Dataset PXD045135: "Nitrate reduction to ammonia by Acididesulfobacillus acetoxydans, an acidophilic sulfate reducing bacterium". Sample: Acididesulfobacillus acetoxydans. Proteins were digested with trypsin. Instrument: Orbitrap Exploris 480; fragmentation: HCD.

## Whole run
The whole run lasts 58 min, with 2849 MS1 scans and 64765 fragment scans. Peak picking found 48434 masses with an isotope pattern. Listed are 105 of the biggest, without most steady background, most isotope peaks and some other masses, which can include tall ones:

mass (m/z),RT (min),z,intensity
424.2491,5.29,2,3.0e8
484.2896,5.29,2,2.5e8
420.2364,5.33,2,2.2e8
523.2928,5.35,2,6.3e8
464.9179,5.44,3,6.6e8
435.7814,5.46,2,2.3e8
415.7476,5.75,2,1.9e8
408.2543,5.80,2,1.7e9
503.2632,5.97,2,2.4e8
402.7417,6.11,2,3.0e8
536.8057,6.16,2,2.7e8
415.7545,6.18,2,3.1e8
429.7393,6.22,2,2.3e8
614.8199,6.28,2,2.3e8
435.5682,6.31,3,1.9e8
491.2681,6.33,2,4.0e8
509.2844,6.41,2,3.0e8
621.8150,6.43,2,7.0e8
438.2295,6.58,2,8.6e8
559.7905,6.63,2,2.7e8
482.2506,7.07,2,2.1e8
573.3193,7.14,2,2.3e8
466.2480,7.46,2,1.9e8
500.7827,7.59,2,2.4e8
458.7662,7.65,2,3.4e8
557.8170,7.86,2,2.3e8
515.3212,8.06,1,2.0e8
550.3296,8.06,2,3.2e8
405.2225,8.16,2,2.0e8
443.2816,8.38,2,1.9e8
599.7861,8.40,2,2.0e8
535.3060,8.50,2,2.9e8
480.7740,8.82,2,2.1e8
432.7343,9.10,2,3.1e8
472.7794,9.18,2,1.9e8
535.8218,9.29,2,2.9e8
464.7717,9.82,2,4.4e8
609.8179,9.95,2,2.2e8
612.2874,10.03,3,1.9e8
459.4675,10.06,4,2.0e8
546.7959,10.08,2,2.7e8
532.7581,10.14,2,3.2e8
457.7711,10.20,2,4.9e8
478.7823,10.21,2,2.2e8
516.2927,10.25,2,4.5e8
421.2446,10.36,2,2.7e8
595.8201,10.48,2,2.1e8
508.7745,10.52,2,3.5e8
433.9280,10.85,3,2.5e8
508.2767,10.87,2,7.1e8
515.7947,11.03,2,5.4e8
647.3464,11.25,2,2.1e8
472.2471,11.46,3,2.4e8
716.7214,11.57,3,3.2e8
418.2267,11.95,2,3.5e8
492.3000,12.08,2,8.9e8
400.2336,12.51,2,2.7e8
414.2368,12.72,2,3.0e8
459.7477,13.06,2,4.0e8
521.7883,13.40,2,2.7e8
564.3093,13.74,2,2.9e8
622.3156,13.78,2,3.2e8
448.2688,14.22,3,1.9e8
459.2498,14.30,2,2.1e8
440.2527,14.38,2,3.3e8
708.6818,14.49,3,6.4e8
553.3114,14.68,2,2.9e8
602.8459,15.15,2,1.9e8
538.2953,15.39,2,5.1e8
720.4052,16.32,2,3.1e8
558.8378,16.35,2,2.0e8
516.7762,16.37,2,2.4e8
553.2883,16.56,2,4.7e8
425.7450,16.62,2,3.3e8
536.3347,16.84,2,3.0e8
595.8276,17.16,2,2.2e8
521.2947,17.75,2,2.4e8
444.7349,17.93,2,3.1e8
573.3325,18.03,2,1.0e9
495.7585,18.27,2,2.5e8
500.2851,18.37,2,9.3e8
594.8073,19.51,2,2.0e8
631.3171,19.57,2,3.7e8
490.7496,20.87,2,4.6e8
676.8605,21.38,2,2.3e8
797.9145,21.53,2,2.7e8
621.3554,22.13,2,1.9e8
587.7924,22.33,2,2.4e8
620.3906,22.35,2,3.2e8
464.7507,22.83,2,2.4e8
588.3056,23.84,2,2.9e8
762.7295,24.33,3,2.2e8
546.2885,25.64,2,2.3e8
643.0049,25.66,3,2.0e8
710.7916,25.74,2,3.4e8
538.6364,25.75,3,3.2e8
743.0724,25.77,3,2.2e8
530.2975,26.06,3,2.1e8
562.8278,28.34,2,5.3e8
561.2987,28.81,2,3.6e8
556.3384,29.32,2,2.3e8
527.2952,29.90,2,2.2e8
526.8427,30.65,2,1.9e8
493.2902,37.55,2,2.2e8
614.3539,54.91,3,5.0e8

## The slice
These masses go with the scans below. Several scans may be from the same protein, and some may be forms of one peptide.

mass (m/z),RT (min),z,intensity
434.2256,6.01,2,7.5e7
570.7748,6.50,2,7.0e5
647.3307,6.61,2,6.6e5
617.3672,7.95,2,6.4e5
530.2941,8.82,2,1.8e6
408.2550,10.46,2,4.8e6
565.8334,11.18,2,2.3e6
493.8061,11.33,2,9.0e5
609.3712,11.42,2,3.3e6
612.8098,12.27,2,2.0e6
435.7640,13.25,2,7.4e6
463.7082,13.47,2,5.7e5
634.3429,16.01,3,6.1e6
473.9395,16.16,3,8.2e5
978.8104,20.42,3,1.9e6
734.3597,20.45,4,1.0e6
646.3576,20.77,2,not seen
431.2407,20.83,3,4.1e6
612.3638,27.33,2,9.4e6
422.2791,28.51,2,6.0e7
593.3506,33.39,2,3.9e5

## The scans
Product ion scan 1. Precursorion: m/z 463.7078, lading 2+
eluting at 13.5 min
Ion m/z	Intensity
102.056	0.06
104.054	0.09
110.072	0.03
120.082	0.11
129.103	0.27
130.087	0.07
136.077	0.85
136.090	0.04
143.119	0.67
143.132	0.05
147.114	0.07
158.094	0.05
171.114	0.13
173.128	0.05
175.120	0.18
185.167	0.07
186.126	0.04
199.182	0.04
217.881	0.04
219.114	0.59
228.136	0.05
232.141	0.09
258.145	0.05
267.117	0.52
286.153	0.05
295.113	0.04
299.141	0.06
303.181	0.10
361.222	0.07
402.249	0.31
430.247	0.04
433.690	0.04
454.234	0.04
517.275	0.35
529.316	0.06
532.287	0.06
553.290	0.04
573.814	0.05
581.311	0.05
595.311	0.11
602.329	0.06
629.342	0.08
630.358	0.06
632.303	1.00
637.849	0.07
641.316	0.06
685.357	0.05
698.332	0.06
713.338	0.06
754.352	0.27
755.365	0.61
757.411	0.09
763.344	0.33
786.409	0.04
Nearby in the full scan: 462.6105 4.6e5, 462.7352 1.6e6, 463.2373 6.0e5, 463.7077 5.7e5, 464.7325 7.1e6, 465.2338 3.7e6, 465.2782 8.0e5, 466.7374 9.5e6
What each peak is:
y1	175.120
y2	232.141
y3	303.181
y4	402.249
y5	517.275
y6	632.303
y7	763.344
b2	295.113
y1-17	158.094
y3-17	286.153
a2	267.117
internal VA-28	143.119
internal VA	171.114
internal VAG	228.136
imm. M	104.054
imm. Y	136.077
Suggested sequence: YMDDVAGR
Reliability: 99%
Other contenders: none

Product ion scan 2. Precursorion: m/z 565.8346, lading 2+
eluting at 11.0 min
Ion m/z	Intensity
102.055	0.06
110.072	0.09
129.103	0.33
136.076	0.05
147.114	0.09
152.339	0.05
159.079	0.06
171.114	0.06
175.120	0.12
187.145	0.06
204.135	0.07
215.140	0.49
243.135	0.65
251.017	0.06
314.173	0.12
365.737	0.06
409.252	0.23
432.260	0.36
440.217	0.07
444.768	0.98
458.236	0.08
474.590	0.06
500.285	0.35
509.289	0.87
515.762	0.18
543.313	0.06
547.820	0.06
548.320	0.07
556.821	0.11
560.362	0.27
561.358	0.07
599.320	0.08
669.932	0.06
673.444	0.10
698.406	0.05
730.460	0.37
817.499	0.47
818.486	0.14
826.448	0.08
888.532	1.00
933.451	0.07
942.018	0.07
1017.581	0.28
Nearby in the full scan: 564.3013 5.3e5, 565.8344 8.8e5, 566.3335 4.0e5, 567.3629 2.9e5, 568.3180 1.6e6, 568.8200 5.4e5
What each peak is:
y1	175.120
y4	432.260
y5	560.362
y6	673.444
y7	730.460
y7(2+)	365.737
y8	817.499
y8(2+)	409.252
y9	888.532
y9(2+)	444.768
y10	1017.581
y10(2+)	509.289
b2	243.135
b3	314.173
b5	458.236
y10-18(2+)	500.285
b5-18	440.217
b9-17	826.448
a2	215.140
parent-18(2+)	556.821
internal AS	159.079
internal GL	171.114
imm. E	102.055
Suggested sequence: IEASGLKGSLR
Reliability: 99%
Other contenders: none

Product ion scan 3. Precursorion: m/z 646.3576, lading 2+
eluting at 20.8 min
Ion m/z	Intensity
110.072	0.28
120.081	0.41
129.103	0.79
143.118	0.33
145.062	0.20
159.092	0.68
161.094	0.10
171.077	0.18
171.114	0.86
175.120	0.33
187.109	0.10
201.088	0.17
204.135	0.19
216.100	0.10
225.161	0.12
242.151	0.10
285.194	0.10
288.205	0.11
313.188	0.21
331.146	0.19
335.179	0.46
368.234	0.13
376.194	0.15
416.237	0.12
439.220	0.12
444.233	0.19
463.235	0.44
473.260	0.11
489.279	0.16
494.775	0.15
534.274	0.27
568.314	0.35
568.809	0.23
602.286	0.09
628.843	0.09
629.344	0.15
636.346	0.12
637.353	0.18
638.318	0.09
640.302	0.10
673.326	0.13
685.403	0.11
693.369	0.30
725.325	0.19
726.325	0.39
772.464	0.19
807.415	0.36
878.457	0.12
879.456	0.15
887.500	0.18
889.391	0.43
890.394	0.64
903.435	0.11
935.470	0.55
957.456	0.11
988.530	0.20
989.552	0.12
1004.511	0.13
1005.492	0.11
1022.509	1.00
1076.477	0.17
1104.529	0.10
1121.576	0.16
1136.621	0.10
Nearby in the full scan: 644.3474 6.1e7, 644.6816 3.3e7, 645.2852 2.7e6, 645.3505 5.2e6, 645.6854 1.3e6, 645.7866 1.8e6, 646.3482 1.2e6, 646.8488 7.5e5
What each peak is:
y1	175.120
y2	288.205
y7	772.464
y8	887.500
y9(2+)	494.775
y10(2+)	568.314
b10	1004.511
a2	129.103
parent-18(2+)	637.353
imm. F	120.081
Suggested sequence: GVFTDGEKAVLR
Reliability: 99%
Other contenders: none
Probably co-isolated: TSAEMVAYYEK [z=2] - y3 439.220, y4 602.286, y5 673.326, y7 903.435

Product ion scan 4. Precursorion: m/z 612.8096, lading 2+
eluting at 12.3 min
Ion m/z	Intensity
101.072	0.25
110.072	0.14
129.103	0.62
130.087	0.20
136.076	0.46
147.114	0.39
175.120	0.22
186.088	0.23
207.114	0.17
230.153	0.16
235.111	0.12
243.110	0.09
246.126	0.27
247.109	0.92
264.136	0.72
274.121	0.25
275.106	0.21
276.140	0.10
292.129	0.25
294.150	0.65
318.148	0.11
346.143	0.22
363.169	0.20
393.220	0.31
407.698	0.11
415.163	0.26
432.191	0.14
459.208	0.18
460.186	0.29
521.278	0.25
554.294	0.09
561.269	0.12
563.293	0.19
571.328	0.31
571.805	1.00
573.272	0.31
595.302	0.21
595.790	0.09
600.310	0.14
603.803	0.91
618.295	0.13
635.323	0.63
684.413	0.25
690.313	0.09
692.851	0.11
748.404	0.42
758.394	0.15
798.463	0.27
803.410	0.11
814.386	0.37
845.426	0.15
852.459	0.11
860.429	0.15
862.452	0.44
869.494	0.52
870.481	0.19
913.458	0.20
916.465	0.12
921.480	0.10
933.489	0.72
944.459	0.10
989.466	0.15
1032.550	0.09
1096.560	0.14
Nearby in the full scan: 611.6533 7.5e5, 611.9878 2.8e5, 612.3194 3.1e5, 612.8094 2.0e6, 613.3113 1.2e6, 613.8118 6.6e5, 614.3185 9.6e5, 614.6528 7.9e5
What each peak is:
y1	147.114
y2	294.150
y3	393.220
y4	521.278
y5	635.323
y6	748.404
y7	862.452
y8	933.489
y9	1096.560
b2	292.129
b3	363.169
y1-18	129.103
y1-17	130.087
y2-64	230.153
y2-18	276.140
y5-64	571.328
y5-17	618.295
y6-64	684.413
y7-17	845.426
y8-64	869.494
y8-17	916.465
y9-64	1032.550
b2-18	274.121
b2-17	275.106
b3-17	346.143
b4-18	459.208
b4-17	460.186
b5-17	573.272
b7-18	814.386
b8-18	913.458
a1	101.072
a2	264.136
parent-18(2+)	603.803
internal AN	186.088
internal YA-28	207.114
internal YA	235.111
internal NQ	243.110
imm. Y	136.076
Suggested sequence: QYANLNQVM[Oxidation]K
Reliability: 99%
Other contenders: none

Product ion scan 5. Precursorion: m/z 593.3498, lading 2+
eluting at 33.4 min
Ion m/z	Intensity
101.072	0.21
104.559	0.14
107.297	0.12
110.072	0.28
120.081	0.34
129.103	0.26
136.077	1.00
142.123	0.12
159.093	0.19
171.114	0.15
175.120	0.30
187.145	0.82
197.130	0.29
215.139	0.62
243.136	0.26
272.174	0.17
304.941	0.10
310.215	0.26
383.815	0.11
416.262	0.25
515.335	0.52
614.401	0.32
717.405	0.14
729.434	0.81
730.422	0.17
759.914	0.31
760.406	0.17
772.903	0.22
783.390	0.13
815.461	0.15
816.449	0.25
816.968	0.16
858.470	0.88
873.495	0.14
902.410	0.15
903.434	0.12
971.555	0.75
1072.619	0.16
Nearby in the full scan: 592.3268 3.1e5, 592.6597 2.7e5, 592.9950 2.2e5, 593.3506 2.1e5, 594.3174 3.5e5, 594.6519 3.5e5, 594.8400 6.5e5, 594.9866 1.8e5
What each peak is:
y1	175.120
y4	416.262
y5	515.335
y6	614.401
y7	729.434
y8	858.470
y9	971.555
y10	1072.619
b2	215.139
b2-18	197.130
b3-18	310.215
a2	187.145
internal VA	171.114
internal LE	243.136
Suggested sequence: LTLEDVVAVAR
Reliability: 99%
Other contenders: none

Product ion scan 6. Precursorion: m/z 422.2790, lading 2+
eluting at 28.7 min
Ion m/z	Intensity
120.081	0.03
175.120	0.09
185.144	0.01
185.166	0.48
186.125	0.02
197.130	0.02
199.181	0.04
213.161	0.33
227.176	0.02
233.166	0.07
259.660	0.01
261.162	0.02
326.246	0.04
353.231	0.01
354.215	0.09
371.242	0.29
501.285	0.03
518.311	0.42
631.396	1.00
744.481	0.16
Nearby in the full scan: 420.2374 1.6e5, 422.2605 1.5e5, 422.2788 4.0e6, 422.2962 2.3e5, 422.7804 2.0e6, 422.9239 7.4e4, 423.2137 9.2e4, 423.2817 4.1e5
What each peak is:
y1	175.120
y3	371.242
y4	518.311
y4(2+)	259.660
y5	631.396
y6	744.481
b2	213.161
b3	326.246
y3-18	353.231
y3-17	354.215
y4-17	501.285
a2	185.166
internal PV	197.130
internal LL-28	199.181
internal LL	227.176
internal LF-28	233.166
internal LF	261.162
imm. F	120.081
Suggested sequence: VLLFPVR
Reliability: 99%
Other contenders: none

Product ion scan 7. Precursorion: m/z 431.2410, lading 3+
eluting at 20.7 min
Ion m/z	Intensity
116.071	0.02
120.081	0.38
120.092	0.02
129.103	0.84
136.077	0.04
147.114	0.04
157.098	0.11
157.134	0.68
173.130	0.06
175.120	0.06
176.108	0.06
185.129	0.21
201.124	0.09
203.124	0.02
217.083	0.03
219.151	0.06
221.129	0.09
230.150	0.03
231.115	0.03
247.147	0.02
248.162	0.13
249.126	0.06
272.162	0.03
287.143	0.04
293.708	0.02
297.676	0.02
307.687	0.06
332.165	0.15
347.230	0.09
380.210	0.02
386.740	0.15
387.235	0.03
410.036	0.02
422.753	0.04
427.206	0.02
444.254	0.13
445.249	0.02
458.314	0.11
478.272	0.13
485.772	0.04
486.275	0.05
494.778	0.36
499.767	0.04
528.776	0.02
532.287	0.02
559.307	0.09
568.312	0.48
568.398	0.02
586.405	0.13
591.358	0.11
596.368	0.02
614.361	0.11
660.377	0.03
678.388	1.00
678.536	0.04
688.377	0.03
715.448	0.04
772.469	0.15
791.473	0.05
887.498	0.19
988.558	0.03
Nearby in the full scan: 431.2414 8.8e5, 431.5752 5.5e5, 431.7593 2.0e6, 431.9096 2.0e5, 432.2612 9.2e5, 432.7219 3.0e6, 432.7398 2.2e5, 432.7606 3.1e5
The same neutral mass as scan 3, in a different charge state and at about the same time. The peaks in common include that scan's y1, y7, y8, y9(2+) and y10(2+).
What each peak is:
y1	175.120
y4	458.314
y5	586.405
y5(2+)	293.708
y6	715.448
y7	772.469
y7(2+)	386.740
y8	887.498
y8(2+)	444.254
y9	988.558
y9(2+)	494.778
y10(2+)	568.312
b2	157.098
b11(2+)	559.307
y9-18(2+)	485.772
a2	129.103
internal TD	217.083
internal VF-28	219.151
internal FT-28	221.129
internal FT-18	231.115
internal VF	247.147
internal FT	249.126
imm. F	120.081
y9-18(2+)+i	486.275
Suggested sequence: GVFTDGEKAVLR
Reliability: 99%
Other contenders: none
Probably co-isolated: ALSLMVTK [z=2] - y1 147.114, b2 185.129, y2 248.162, b3 272.162, y3 347.230, y4 478.272, y5 591.358, y6 678.388, y7 791.473

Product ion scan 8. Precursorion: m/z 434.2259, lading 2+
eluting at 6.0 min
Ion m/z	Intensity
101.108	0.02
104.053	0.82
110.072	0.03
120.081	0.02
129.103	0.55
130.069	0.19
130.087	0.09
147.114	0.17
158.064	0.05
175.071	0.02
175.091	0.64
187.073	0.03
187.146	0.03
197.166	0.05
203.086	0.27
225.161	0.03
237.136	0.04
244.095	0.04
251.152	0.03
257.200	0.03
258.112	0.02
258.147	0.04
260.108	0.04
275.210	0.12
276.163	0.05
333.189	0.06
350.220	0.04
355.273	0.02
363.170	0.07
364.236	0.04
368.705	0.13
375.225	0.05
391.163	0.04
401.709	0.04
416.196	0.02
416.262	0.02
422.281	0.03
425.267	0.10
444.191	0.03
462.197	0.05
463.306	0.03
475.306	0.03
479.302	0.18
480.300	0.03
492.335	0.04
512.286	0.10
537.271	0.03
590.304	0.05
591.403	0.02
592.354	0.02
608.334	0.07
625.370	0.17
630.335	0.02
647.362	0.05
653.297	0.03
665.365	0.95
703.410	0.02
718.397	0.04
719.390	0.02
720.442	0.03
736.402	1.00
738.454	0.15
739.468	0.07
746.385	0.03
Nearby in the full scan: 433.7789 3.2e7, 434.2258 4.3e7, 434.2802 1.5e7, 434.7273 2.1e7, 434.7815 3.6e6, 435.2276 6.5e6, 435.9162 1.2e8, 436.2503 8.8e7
What each peak is:
y1	147.114
y2	275.210
y3	422.281
y4	479.302
y6	665.365
y6(2+)	333.189
y7	736.402
y7(2+)	368.705
b2	203.086
b3	260.108
y1-18	129.103
y1-17	130.087
y2-18	257.200
y7-18	718.397
a2	175.091
internal GE	187.073
internal GEG	244.095
internal AGE	258.112
internal GEGF	391.163
imm. K	101.108
imm. M	104.053
imm. F	120.081
Suggested sequence: MAGEGFKK
Reliability: 99%
Other contenders: none
Probably co-isolated: KLIHVEK [z=2] - b3 355.273, y3 375.225, b4 492.335, y4 512.286, b5 591.403, y5 625.370, b6 720.442, y6 738.454

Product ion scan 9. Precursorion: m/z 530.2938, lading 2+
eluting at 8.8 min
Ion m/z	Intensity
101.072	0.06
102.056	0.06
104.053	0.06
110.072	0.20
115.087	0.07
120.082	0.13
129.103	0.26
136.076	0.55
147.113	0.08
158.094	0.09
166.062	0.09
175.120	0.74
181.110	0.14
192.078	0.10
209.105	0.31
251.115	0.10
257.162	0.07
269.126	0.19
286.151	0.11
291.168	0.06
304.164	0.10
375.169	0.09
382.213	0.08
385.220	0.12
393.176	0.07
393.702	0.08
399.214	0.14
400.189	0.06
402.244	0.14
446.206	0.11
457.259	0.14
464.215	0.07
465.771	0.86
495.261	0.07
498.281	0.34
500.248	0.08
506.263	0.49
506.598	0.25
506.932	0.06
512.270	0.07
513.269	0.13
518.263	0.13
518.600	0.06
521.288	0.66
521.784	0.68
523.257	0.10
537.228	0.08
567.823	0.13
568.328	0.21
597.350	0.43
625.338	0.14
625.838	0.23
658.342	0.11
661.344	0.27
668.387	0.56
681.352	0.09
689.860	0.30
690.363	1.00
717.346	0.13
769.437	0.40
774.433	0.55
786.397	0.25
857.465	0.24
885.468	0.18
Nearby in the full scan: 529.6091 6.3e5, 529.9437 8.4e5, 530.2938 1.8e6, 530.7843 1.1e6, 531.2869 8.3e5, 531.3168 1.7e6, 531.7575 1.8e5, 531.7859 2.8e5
What each peak is:
y1	175.120
y3	402.244
y5	661.344
y6	774.433
y7(2+)	465.771
b2	286.151
b5	658.342
b6	786.397
b6(2+)	393.702
b7	885.468
y1-17	158.094
y2-17	257.162
y3-17	385.220
y7-17(2+)	457.259
b2-17	269.126
b3-17	382.213
b4-18	512.270
a1	102.056
a7	857.465
parent-18(2+)	521.288
parent-17(2+)	521.784
imm. Q	101.072
imm. M	104.053
Suggested sequence: ERLMQQVR
Reliability: 99%
Other contenders: none
Probably co-isolated: AGYTAVVSHR [z=2] - b4 393.176, y3 399.214, b5 464.215, y4 498.281, y5 597.350, y6 668.387, y7 769.437

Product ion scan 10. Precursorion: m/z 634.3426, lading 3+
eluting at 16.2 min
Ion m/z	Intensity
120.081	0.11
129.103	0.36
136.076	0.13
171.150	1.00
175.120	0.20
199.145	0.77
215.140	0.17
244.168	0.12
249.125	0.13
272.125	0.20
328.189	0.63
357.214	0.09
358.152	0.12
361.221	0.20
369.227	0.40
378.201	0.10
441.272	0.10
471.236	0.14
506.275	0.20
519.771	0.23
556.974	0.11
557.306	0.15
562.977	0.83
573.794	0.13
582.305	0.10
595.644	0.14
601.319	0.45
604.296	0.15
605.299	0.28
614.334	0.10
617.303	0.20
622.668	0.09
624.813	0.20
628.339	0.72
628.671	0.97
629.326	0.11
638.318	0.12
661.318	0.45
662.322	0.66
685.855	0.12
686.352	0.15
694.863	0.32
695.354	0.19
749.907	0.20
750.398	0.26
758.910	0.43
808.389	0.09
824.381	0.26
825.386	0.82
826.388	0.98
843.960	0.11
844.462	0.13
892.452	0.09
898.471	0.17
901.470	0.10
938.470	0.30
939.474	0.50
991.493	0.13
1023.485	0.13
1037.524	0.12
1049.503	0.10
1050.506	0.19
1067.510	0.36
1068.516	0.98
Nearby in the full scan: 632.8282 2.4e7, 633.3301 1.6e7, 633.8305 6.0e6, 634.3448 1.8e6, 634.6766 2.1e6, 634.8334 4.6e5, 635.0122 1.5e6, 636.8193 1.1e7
What each peak is:
y1	175.120
y10(2+)	573.794
y11(2+)	638.318
y12(2+)	694.863
y13(2+)	758.910
y15(2+)	843.960
y15(3+)	562.977
y16(2+)	901.470
y16(3+)	601.319
b3	272.125
y12-18(2+)	685.855
y12-17(2+)	686.352
y13-18(2+)	749.907
y13-17(2+)	750.398
parent-18(3+)	628.339
parent-17(3+)	628.671
y15(2+)+i	844.462
Suggested sequence: VDGIKLEGGREMADRVR
Reliability: 99%
Other contenders: none
Probably co-isolated: VVEIYGPESSGK [z=2] - b2 199.145, b3 328.189, y4 378.201, b4 441.272, y6 604.296, y7 661.318, y8 824.381

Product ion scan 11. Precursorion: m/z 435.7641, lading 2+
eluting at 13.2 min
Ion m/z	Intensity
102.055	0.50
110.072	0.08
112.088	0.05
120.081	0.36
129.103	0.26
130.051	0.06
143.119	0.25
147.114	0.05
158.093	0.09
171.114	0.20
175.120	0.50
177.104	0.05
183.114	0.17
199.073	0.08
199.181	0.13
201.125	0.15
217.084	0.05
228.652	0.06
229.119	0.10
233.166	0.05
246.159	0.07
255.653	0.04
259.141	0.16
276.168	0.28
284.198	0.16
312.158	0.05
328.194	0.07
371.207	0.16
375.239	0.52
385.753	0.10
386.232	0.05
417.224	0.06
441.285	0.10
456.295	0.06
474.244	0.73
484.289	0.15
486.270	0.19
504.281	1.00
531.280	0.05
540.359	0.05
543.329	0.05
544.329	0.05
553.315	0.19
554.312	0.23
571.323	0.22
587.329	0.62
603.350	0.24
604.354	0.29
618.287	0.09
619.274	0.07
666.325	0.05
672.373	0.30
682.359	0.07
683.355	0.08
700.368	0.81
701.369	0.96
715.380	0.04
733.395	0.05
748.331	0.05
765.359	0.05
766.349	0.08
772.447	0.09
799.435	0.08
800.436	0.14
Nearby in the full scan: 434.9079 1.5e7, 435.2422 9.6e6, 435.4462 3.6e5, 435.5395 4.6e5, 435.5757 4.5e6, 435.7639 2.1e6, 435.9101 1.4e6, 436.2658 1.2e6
What each peak is:
y1	175.120
y4	417.224
y5	474.244
y6	587.329
b2	171.114
b3	284.198
y1-17	158.093
a2	143.119
imm. R-17	112.088
Suggested sequence: GIIIGQGGR
Reliability: 85%
Other contenders: other, 15%
Probably co-isolated: VRDLSEVEVTR [z=3] - y2 276.168, b3 371.207, y3 375.239, b4 484.289, y4 504.281, b5 571.323, y5 603.350, b6 700.368, b7 799.435

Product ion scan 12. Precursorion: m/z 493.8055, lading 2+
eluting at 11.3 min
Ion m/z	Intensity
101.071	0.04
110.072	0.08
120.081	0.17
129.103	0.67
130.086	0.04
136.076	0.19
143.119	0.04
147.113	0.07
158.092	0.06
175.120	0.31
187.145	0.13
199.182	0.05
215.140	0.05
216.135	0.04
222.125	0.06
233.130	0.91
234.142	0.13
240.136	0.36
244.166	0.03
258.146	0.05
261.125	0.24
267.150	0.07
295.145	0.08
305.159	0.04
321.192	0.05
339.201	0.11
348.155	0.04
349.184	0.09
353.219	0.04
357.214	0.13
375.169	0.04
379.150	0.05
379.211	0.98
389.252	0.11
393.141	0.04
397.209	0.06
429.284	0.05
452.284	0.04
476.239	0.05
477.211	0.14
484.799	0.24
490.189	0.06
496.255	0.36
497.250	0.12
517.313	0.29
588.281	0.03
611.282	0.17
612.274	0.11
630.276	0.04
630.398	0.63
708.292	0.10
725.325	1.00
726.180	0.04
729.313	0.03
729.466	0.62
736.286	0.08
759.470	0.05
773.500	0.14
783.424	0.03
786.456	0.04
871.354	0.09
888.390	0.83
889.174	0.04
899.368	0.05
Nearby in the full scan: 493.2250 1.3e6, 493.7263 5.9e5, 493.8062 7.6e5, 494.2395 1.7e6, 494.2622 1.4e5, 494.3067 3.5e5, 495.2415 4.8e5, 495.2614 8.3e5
What each peak is:
y1	175.120
y3	389.252
y4	517.313
y5	630.398
y6	729.466
y7(2+)	429.284
b2	258.146
b3	357.214
y1-17	158.092
b2-18	240.136
b3-18	339.201
b4-18	452.284
parent-18(2+)	484.799
imm. Q	101.071
Suggested sequence: EKVLQLTR
Reliability: 99%
Other contenders: none
Probably co-isolated: PYNDFSSR [z=2] - b2 261.125, y3 349.184, b3 375.169, y4 496.255, y5 611.282, y6 725.325, y7 888.390

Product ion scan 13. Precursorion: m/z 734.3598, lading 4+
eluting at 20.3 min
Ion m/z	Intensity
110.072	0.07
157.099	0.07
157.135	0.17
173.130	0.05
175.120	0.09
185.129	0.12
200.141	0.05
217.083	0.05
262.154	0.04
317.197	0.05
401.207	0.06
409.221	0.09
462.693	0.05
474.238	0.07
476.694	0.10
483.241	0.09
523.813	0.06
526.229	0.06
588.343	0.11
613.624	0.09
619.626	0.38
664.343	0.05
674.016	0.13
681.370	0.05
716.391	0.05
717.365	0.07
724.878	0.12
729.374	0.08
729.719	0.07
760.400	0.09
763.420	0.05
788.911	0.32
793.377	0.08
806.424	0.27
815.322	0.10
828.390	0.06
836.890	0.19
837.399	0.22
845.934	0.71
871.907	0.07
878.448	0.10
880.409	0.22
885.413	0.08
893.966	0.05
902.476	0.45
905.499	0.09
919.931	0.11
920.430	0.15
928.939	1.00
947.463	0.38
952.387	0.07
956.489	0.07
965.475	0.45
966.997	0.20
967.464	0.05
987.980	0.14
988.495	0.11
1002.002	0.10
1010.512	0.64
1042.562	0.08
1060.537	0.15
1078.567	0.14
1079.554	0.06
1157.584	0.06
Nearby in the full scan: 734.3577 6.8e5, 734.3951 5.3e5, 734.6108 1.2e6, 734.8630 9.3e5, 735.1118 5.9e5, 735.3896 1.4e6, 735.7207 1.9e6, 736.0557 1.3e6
What each peak is:
y1	175.120
y3	317.197
y6	588.343
y8	806.424
y9	905.499
y10	1042.562
y11	1157.584
y15(2+)	793.377
y16(2+)	836.890
y17(2+)	880.409
y18(2+)	928.939
y18(3+)	619.626
b4	409.221
b7	664.343
b8	763.420
b9	878.448
b10	965.475
b10(2+)	483.241
b11	1078.567
y16-17(2+)	828.390
y17-17(2+)	871.907
y18-18(2+)	919.931
y18-17(2+)	920.430
b10-18	947.463
b10-18(2+)	474.238
b11-18	1060.537
a2	173.130
internal LA-28	157.135
internal LA	185.129
imm. H	110.072
y16(2+)+i	837.399
Suggested sequence: SLAHPASVDSIPSSGNQEDHVSMGTIAAR
Reliability: 99%
Other contenders: none

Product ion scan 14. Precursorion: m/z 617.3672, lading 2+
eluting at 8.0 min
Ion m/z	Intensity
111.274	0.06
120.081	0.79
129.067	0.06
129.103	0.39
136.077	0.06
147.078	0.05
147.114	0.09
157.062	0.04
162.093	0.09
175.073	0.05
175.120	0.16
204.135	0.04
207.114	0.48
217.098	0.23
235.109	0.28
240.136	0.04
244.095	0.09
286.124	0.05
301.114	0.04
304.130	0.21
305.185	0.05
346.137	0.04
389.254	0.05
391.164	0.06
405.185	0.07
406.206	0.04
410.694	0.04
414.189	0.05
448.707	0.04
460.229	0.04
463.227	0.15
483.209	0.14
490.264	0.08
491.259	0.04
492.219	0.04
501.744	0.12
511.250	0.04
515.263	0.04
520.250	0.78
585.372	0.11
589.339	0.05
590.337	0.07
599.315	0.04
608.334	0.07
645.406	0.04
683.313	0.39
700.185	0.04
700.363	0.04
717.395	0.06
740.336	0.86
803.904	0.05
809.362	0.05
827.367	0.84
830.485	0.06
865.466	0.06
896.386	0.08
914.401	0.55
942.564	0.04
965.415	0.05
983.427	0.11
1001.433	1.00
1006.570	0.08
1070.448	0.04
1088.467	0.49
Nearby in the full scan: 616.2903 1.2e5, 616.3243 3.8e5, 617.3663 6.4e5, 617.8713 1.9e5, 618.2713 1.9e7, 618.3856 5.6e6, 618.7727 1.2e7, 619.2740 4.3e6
What each peak is:
y1	147.114
y6	645.406
y9	1006.570
b5	589.339
b7	717.395
b8	830.485
y1-18	129.103
y9-64	942.564
b7-17	700.363
parent-64(2+)	585.372
Suggested sequence: KVM[Oxidation]TIAGLKEK
Reliability: 90%
Other contenders: none
Probably co-isolated: FSSSSGYGGGSSR [z=2] - y1 175.120, b2 235.109, y4 406.206, y5 463.227, y6 520.250, y7 683.313, y8 740.336, y9 827.367, y10 914.401, y11 1001.433, y12 1088.467

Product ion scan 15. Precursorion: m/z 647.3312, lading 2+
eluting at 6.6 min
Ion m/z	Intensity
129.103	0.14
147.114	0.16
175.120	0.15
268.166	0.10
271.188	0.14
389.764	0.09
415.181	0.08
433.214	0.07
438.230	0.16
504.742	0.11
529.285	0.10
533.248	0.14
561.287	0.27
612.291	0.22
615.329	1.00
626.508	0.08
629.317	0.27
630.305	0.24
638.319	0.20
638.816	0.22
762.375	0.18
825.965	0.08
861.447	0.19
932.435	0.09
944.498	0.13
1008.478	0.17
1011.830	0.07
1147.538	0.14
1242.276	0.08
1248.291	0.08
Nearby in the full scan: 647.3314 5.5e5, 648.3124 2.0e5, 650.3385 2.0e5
What each peak is:
y1	147.114
y6	762.375
y7	861.447
y8	1008.478
y8(2+)	504.742
y9(2+)	561.287
b4	433.214
b8	932.435
b10	1147.538
y1-18	129.103
y5-18	615.329
y9-64(2+)	529.285
b3-18	268.166
parent-18(2+)	638.319
parent-17(2+)	638.816
Suggested sequence: ATIM[Oxidation]VERDSQK
Reliability: 99%
Other contenders: none

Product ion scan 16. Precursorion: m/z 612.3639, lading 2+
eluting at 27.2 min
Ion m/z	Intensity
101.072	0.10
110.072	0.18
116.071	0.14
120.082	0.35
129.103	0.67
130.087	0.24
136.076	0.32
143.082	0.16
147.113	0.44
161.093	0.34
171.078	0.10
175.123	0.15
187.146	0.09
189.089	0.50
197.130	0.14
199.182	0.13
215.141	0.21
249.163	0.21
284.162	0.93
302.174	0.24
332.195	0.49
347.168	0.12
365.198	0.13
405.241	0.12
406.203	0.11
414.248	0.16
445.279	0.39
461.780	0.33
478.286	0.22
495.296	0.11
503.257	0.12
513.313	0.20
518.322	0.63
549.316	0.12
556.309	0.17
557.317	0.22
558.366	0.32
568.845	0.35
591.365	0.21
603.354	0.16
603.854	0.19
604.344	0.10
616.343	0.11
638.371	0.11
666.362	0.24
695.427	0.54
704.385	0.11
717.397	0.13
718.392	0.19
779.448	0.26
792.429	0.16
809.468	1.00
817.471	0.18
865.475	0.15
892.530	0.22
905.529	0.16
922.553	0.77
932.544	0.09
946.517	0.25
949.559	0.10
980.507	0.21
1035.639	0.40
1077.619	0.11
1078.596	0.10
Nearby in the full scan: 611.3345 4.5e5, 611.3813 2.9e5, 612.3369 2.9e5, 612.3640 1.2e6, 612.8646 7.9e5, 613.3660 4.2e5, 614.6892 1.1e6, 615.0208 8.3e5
What each peak is:
y1	147.113
y3	332.195
y4	445.279
y5	558.366
y6	695.427
y7	809.468
y7(2+)	405.241
y8	922.553
y8(2+)	461.780
y9	1035.639
y9(2+)	518.322
y10(2+)	568.845
b2	189.089
b3	302.174
b6	666.362
b7	779.448
b8	892.530
b9	949.559
b10	1077.619
y1-18	129.103
y1-17	130.087
y8-17	905.529
b2-18	171.078
b3-18	284.162
a2	161.093
a6	638.371
parent-18(2+)	603.354
parent-17(2+)	603.854
internal TL-28	187.146
internal TL-18	197.130
internal TL	215.141
internal LNH	365.198
imm. Q	101.072
imm. H	110.072
Suggested sequence: STLLNHLLGQK
Reliability: 99%
Other contenders: none

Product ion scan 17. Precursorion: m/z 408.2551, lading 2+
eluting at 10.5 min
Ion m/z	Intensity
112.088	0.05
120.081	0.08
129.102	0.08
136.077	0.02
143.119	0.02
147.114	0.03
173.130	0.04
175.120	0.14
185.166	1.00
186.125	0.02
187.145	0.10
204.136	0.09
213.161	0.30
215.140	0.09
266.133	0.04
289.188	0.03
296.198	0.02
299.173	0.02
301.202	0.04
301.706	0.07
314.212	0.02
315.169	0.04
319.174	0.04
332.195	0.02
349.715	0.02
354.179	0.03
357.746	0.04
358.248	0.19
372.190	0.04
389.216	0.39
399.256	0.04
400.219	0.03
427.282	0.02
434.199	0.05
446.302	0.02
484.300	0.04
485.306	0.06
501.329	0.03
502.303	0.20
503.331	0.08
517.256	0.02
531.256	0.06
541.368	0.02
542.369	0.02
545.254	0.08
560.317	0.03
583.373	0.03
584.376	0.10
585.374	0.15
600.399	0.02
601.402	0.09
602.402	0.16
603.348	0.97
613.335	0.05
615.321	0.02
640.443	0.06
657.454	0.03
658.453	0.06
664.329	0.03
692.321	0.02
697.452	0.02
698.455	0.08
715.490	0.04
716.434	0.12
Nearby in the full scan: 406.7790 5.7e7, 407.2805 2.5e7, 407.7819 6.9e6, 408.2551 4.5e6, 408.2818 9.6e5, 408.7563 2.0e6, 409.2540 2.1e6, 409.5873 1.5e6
What each peak is:
y1	147.114
y2	204.136
y3	332.195
y4	389.216
y5	502.303
y6	603.348
y7	716.434
b2	213.161
b3	314.212
y1-18	129.102
y2-18	186.125
y3-17	315.169
y4-17	372.190
y7-18(2+)	349.715
b3-18	296.198
a2	185.166
internal IT-28	187.145
internal IT	215.140
internal IGQ	299.173
internal TIGQ	400.219
Suggested sequence: VITIGQGK
Reliability: 99%
Other contenders: none
Probably co-isolated: MRAGEFPDGSR [z=3] - y1 175.120, y3 319.174, y4 434.199, y5 531.256, b5 545.254, b6 692.321

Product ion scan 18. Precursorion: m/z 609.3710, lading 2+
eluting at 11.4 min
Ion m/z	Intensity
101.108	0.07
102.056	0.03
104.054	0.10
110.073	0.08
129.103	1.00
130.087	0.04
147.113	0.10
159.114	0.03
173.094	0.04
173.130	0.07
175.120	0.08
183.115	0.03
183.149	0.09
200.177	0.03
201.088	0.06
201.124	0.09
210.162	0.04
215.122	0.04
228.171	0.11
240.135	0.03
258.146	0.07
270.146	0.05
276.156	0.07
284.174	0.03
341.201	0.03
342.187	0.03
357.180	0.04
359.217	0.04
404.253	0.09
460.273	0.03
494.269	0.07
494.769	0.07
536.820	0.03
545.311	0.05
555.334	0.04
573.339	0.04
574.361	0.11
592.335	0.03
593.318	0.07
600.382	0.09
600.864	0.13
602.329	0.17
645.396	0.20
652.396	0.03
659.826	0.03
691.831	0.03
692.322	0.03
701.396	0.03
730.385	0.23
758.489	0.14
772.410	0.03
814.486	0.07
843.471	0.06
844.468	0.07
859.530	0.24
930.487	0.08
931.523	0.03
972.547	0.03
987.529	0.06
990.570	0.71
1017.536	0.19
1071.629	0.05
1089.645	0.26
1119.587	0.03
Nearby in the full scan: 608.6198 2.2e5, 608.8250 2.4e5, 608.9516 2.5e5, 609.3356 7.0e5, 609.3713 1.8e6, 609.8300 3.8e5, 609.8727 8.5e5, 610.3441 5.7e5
Relative to scan 14, this peptide measures about 15.99 Da lighter. The peaks in common include that scan's y1 and y6. Moved by the same mass: that scan's b5 to 573.339, b7 to 701.396, b8 to 814.486, y9 to 990.570.
What each peak is:
y1	147.113
y2	276.156
y3	404.253
y5	574.361
y6	645.396
y7	758.489
y8	859.530
y9	990.570
y10	1089.645
b2	228.171
b3	359.217
b5	573.339
b7	701.396
b8	814.486
b10	1071.629
y1-18	129.103
y1-17	130.087
y2-18	258.146
y9-18	972.547
b2-18	210.162
b3-18	341.201
b3-17	342.187
b5-18	555.334
a1	101.108
a2	200.177
parent-17(2+)	600.864
imm. E	102.056
imm. M	104.054
Suggested sequence: KVMTIAGLKEK
Reliability: 99%
Other contenders: none
Probably co-isolated: VTSSIQGEQIR [z=2] - y1 175.120, b2 201.124, y4 545.311, y5 602.329, y6 730.385, y7 843.471, y9 1017.536

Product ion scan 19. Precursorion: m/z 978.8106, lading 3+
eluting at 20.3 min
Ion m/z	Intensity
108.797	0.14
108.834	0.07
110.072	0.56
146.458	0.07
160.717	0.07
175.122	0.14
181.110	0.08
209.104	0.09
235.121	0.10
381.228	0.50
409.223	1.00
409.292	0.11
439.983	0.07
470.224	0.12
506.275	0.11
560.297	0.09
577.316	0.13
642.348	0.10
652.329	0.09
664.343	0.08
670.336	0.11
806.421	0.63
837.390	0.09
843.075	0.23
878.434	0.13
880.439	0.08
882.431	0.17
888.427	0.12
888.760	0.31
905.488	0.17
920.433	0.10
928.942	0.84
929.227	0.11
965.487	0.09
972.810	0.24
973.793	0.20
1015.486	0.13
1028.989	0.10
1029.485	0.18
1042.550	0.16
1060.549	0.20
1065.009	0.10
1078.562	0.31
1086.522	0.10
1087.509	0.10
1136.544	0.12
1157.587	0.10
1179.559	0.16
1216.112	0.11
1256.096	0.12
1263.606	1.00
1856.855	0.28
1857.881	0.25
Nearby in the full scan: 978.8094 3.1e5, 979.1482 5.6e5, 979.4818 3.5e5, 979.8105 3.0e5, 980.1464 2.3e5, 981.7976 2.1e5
The same neutral mass as scan 13, in a different charge state and at about the same time. Recurring here: that scan's b10, b11, y1, y8, y9, y10, y11 and y18(2+).
What each peak is:
y1	175.122
y8	806.421
y9	905.488
y10	1042.550
y11	1157.587
y18	1856.855
y18(2+)	928.942
y20(2+)	1028.989
y21(2+)	1086.522
y23(2+)	1179.559
y25(2+)	1263.606
y26(3+)	888.427
b4	409.223
b5	506.275
b6	577.316
b7	664.343
b9	878.434
b10	965.487
b11	1078.562
b20(2+)	1015.486
b21(2+)	1065.009
y18-17(2+)	920.433
b11-18	1060.549
a4	381.228
parent-18(3+)	972.810
internal AH-28	181.110
internal AH	209.104
internal HP	235.121
internal PASVD	470.224
imm. H	110.072
y26(3+)+i	888.760
y20(2+)+i	1029.485
Suggested sequence: SLAHPASVDSIPSSGNQEDHVSMGTIAAR
Reliability: 90%
Other contenders: none

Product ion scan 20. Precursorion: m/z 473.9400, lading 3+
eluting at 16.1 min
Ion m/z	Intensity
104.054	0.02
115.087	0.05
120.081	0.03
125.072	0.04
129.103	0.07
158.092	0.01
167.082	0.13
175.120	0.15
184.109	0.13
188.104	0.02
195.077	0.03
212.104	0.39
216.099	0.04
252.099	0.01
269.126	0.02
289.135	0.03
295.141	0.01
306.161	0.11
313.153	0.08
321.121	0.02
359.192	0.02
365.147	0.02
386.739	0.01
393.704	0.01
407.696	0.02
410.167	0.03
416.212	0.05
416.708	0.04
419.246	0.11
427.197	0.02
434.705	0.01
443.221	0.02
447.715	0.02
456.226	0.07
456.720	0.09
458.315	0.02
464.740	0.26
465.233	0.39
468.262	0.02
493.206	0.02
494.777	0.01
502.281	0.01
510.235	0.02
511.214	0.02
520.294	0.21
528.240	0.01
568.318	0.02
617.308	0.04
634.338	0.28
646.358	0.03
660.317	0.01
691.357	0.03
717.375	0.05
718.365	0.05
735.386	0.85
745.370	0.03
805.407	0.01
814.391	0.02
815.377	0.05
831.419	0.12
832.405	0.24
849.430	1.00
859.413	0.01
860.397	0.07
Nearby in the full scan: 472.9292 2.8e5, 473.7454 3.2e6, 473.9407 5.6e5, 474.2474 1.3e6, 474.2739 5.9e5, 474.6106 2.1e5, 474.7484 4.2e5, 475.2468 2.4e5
Relative to scan 7, the neutral mass is about 128.10 Da heavier. Recurring here: that scan's y1, y4, y7(2+), y9(2+) and y10(2+).
What each peak is:
y1	175.120
y4	458.315
y7(2+)	386.739
y9(2+)	494.777
y10(2+)	568.318
y12(2+)	646.358
y1-17	158.092
parent-17(3+)	468.262
imm. F	120.081
Suggested sequence: KGVFTDGEKAVLR
Reliability: 90%
Other contenders: none

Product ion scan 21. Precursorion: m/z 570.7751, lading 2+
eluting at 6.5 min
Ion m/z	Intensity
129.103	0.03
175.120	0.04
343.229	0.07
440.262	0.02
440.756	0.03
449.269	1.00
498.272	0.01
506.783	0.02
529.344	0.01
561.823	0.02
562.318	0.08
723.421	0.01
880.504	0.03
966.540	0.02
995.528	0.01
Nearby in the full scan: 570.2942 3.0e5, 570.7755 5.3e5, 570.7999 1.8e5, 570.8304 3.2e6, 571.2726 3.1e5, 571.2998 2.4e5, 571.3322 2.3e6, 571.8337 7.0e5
What each peak is: none
Suggested sequence: MAGEGFKKASD
Reliability: 60%
Other contenders: other, 40%

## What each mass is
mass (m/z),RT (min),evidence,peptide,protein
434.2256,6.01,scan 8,MAGEGFKK,panB
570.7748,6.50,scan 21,MAGEGFKKASD (uncertain),"panB, if the peptide is right"
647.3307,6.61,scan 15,ATIM[Oxidation]VERDSQK,era
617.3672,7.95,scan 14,KVM[Oxidation]TIAGLKEK,panB
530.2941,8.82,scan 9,ERLMQQVR,era
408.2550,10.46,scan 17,VITIGQGK,hutH
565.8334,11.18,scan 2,IEASGLKGSLR,CRISPR system Cmr subunit Cmr4 (A0A8S0VYA5)
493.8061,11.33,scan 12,EKVLQLTR,era
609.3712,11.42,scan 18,KVMTIAGLKEK,panB
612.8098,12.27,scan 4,QYANLNQVM[Oxidation]K,panB
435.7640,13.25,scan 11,GIIIGQGGR,era
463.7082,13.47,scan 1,YMDDVAGR,panB
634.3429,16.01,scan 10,VDGIKLEGGREMADRVR,panB
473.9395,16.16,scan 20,KGVFTDGEKAVLR,CRISPR system Cmr subunit Cmr4 (A0A8S0VYA5)
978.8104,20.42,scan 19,SLAHPASVDSIPSSGNQEDHVSMGTIAAR,hutH
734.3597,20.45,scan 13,SLAHPASVDSIPSSGNQEDHVSMGTIAAR,hutH
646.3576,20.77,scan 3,GVFTDGEKAVLR,CRISPR system Cmr subunit Cmr4 (A0A8S0VYA5)
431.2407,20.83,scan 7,GVFTDGEKAVLR,CRISPR system Cmr subunit Cmr4 (A0A8S0VYA5)
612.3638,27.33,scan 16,STLLNHLLGQK,era
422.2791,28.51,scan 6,VLLFPVR,CRISPR system Cmr subunit Cmr4 (A0A8S0VYA5)
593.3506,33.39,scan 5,LTLEDVVAVAR,hutH

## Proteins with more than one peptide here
- Scans 1, 4, 8, 10, 14 and 18: 5 peptides of 3-methyl-2-oxobutanoate hydroxymethyltransferase (panB, A0A8S0VW86). These scans cover residues 12-22, 120-136, 244-253, 259-266 and 289-296 of its 299 residues. Scan 21 may belong here too.
- Scans 2, 3, 6, 7 and 20: 4 peptides of CRISPR system Cmr subunit Cmr4 (DEACI_0430, A0A8S0VYA5). These scans cover residues 42-52, 100-106 and 266-278 of its 319 residues.
- Scans 5, 13, 17 and 19: 3 peptides of Histidine ammonia-lyase (hutH, A0A8S0WEK6). These scans cover residues 8-26 and 402-430 of its 520 residues.
- Scans 9, 11, 12, 15 and 16: 5 peptides of GTPase Era (era, A0A8S0W5U0). These scans cover residues 26-36, 136-143, 203-210 and 235-254 of its 300 residues.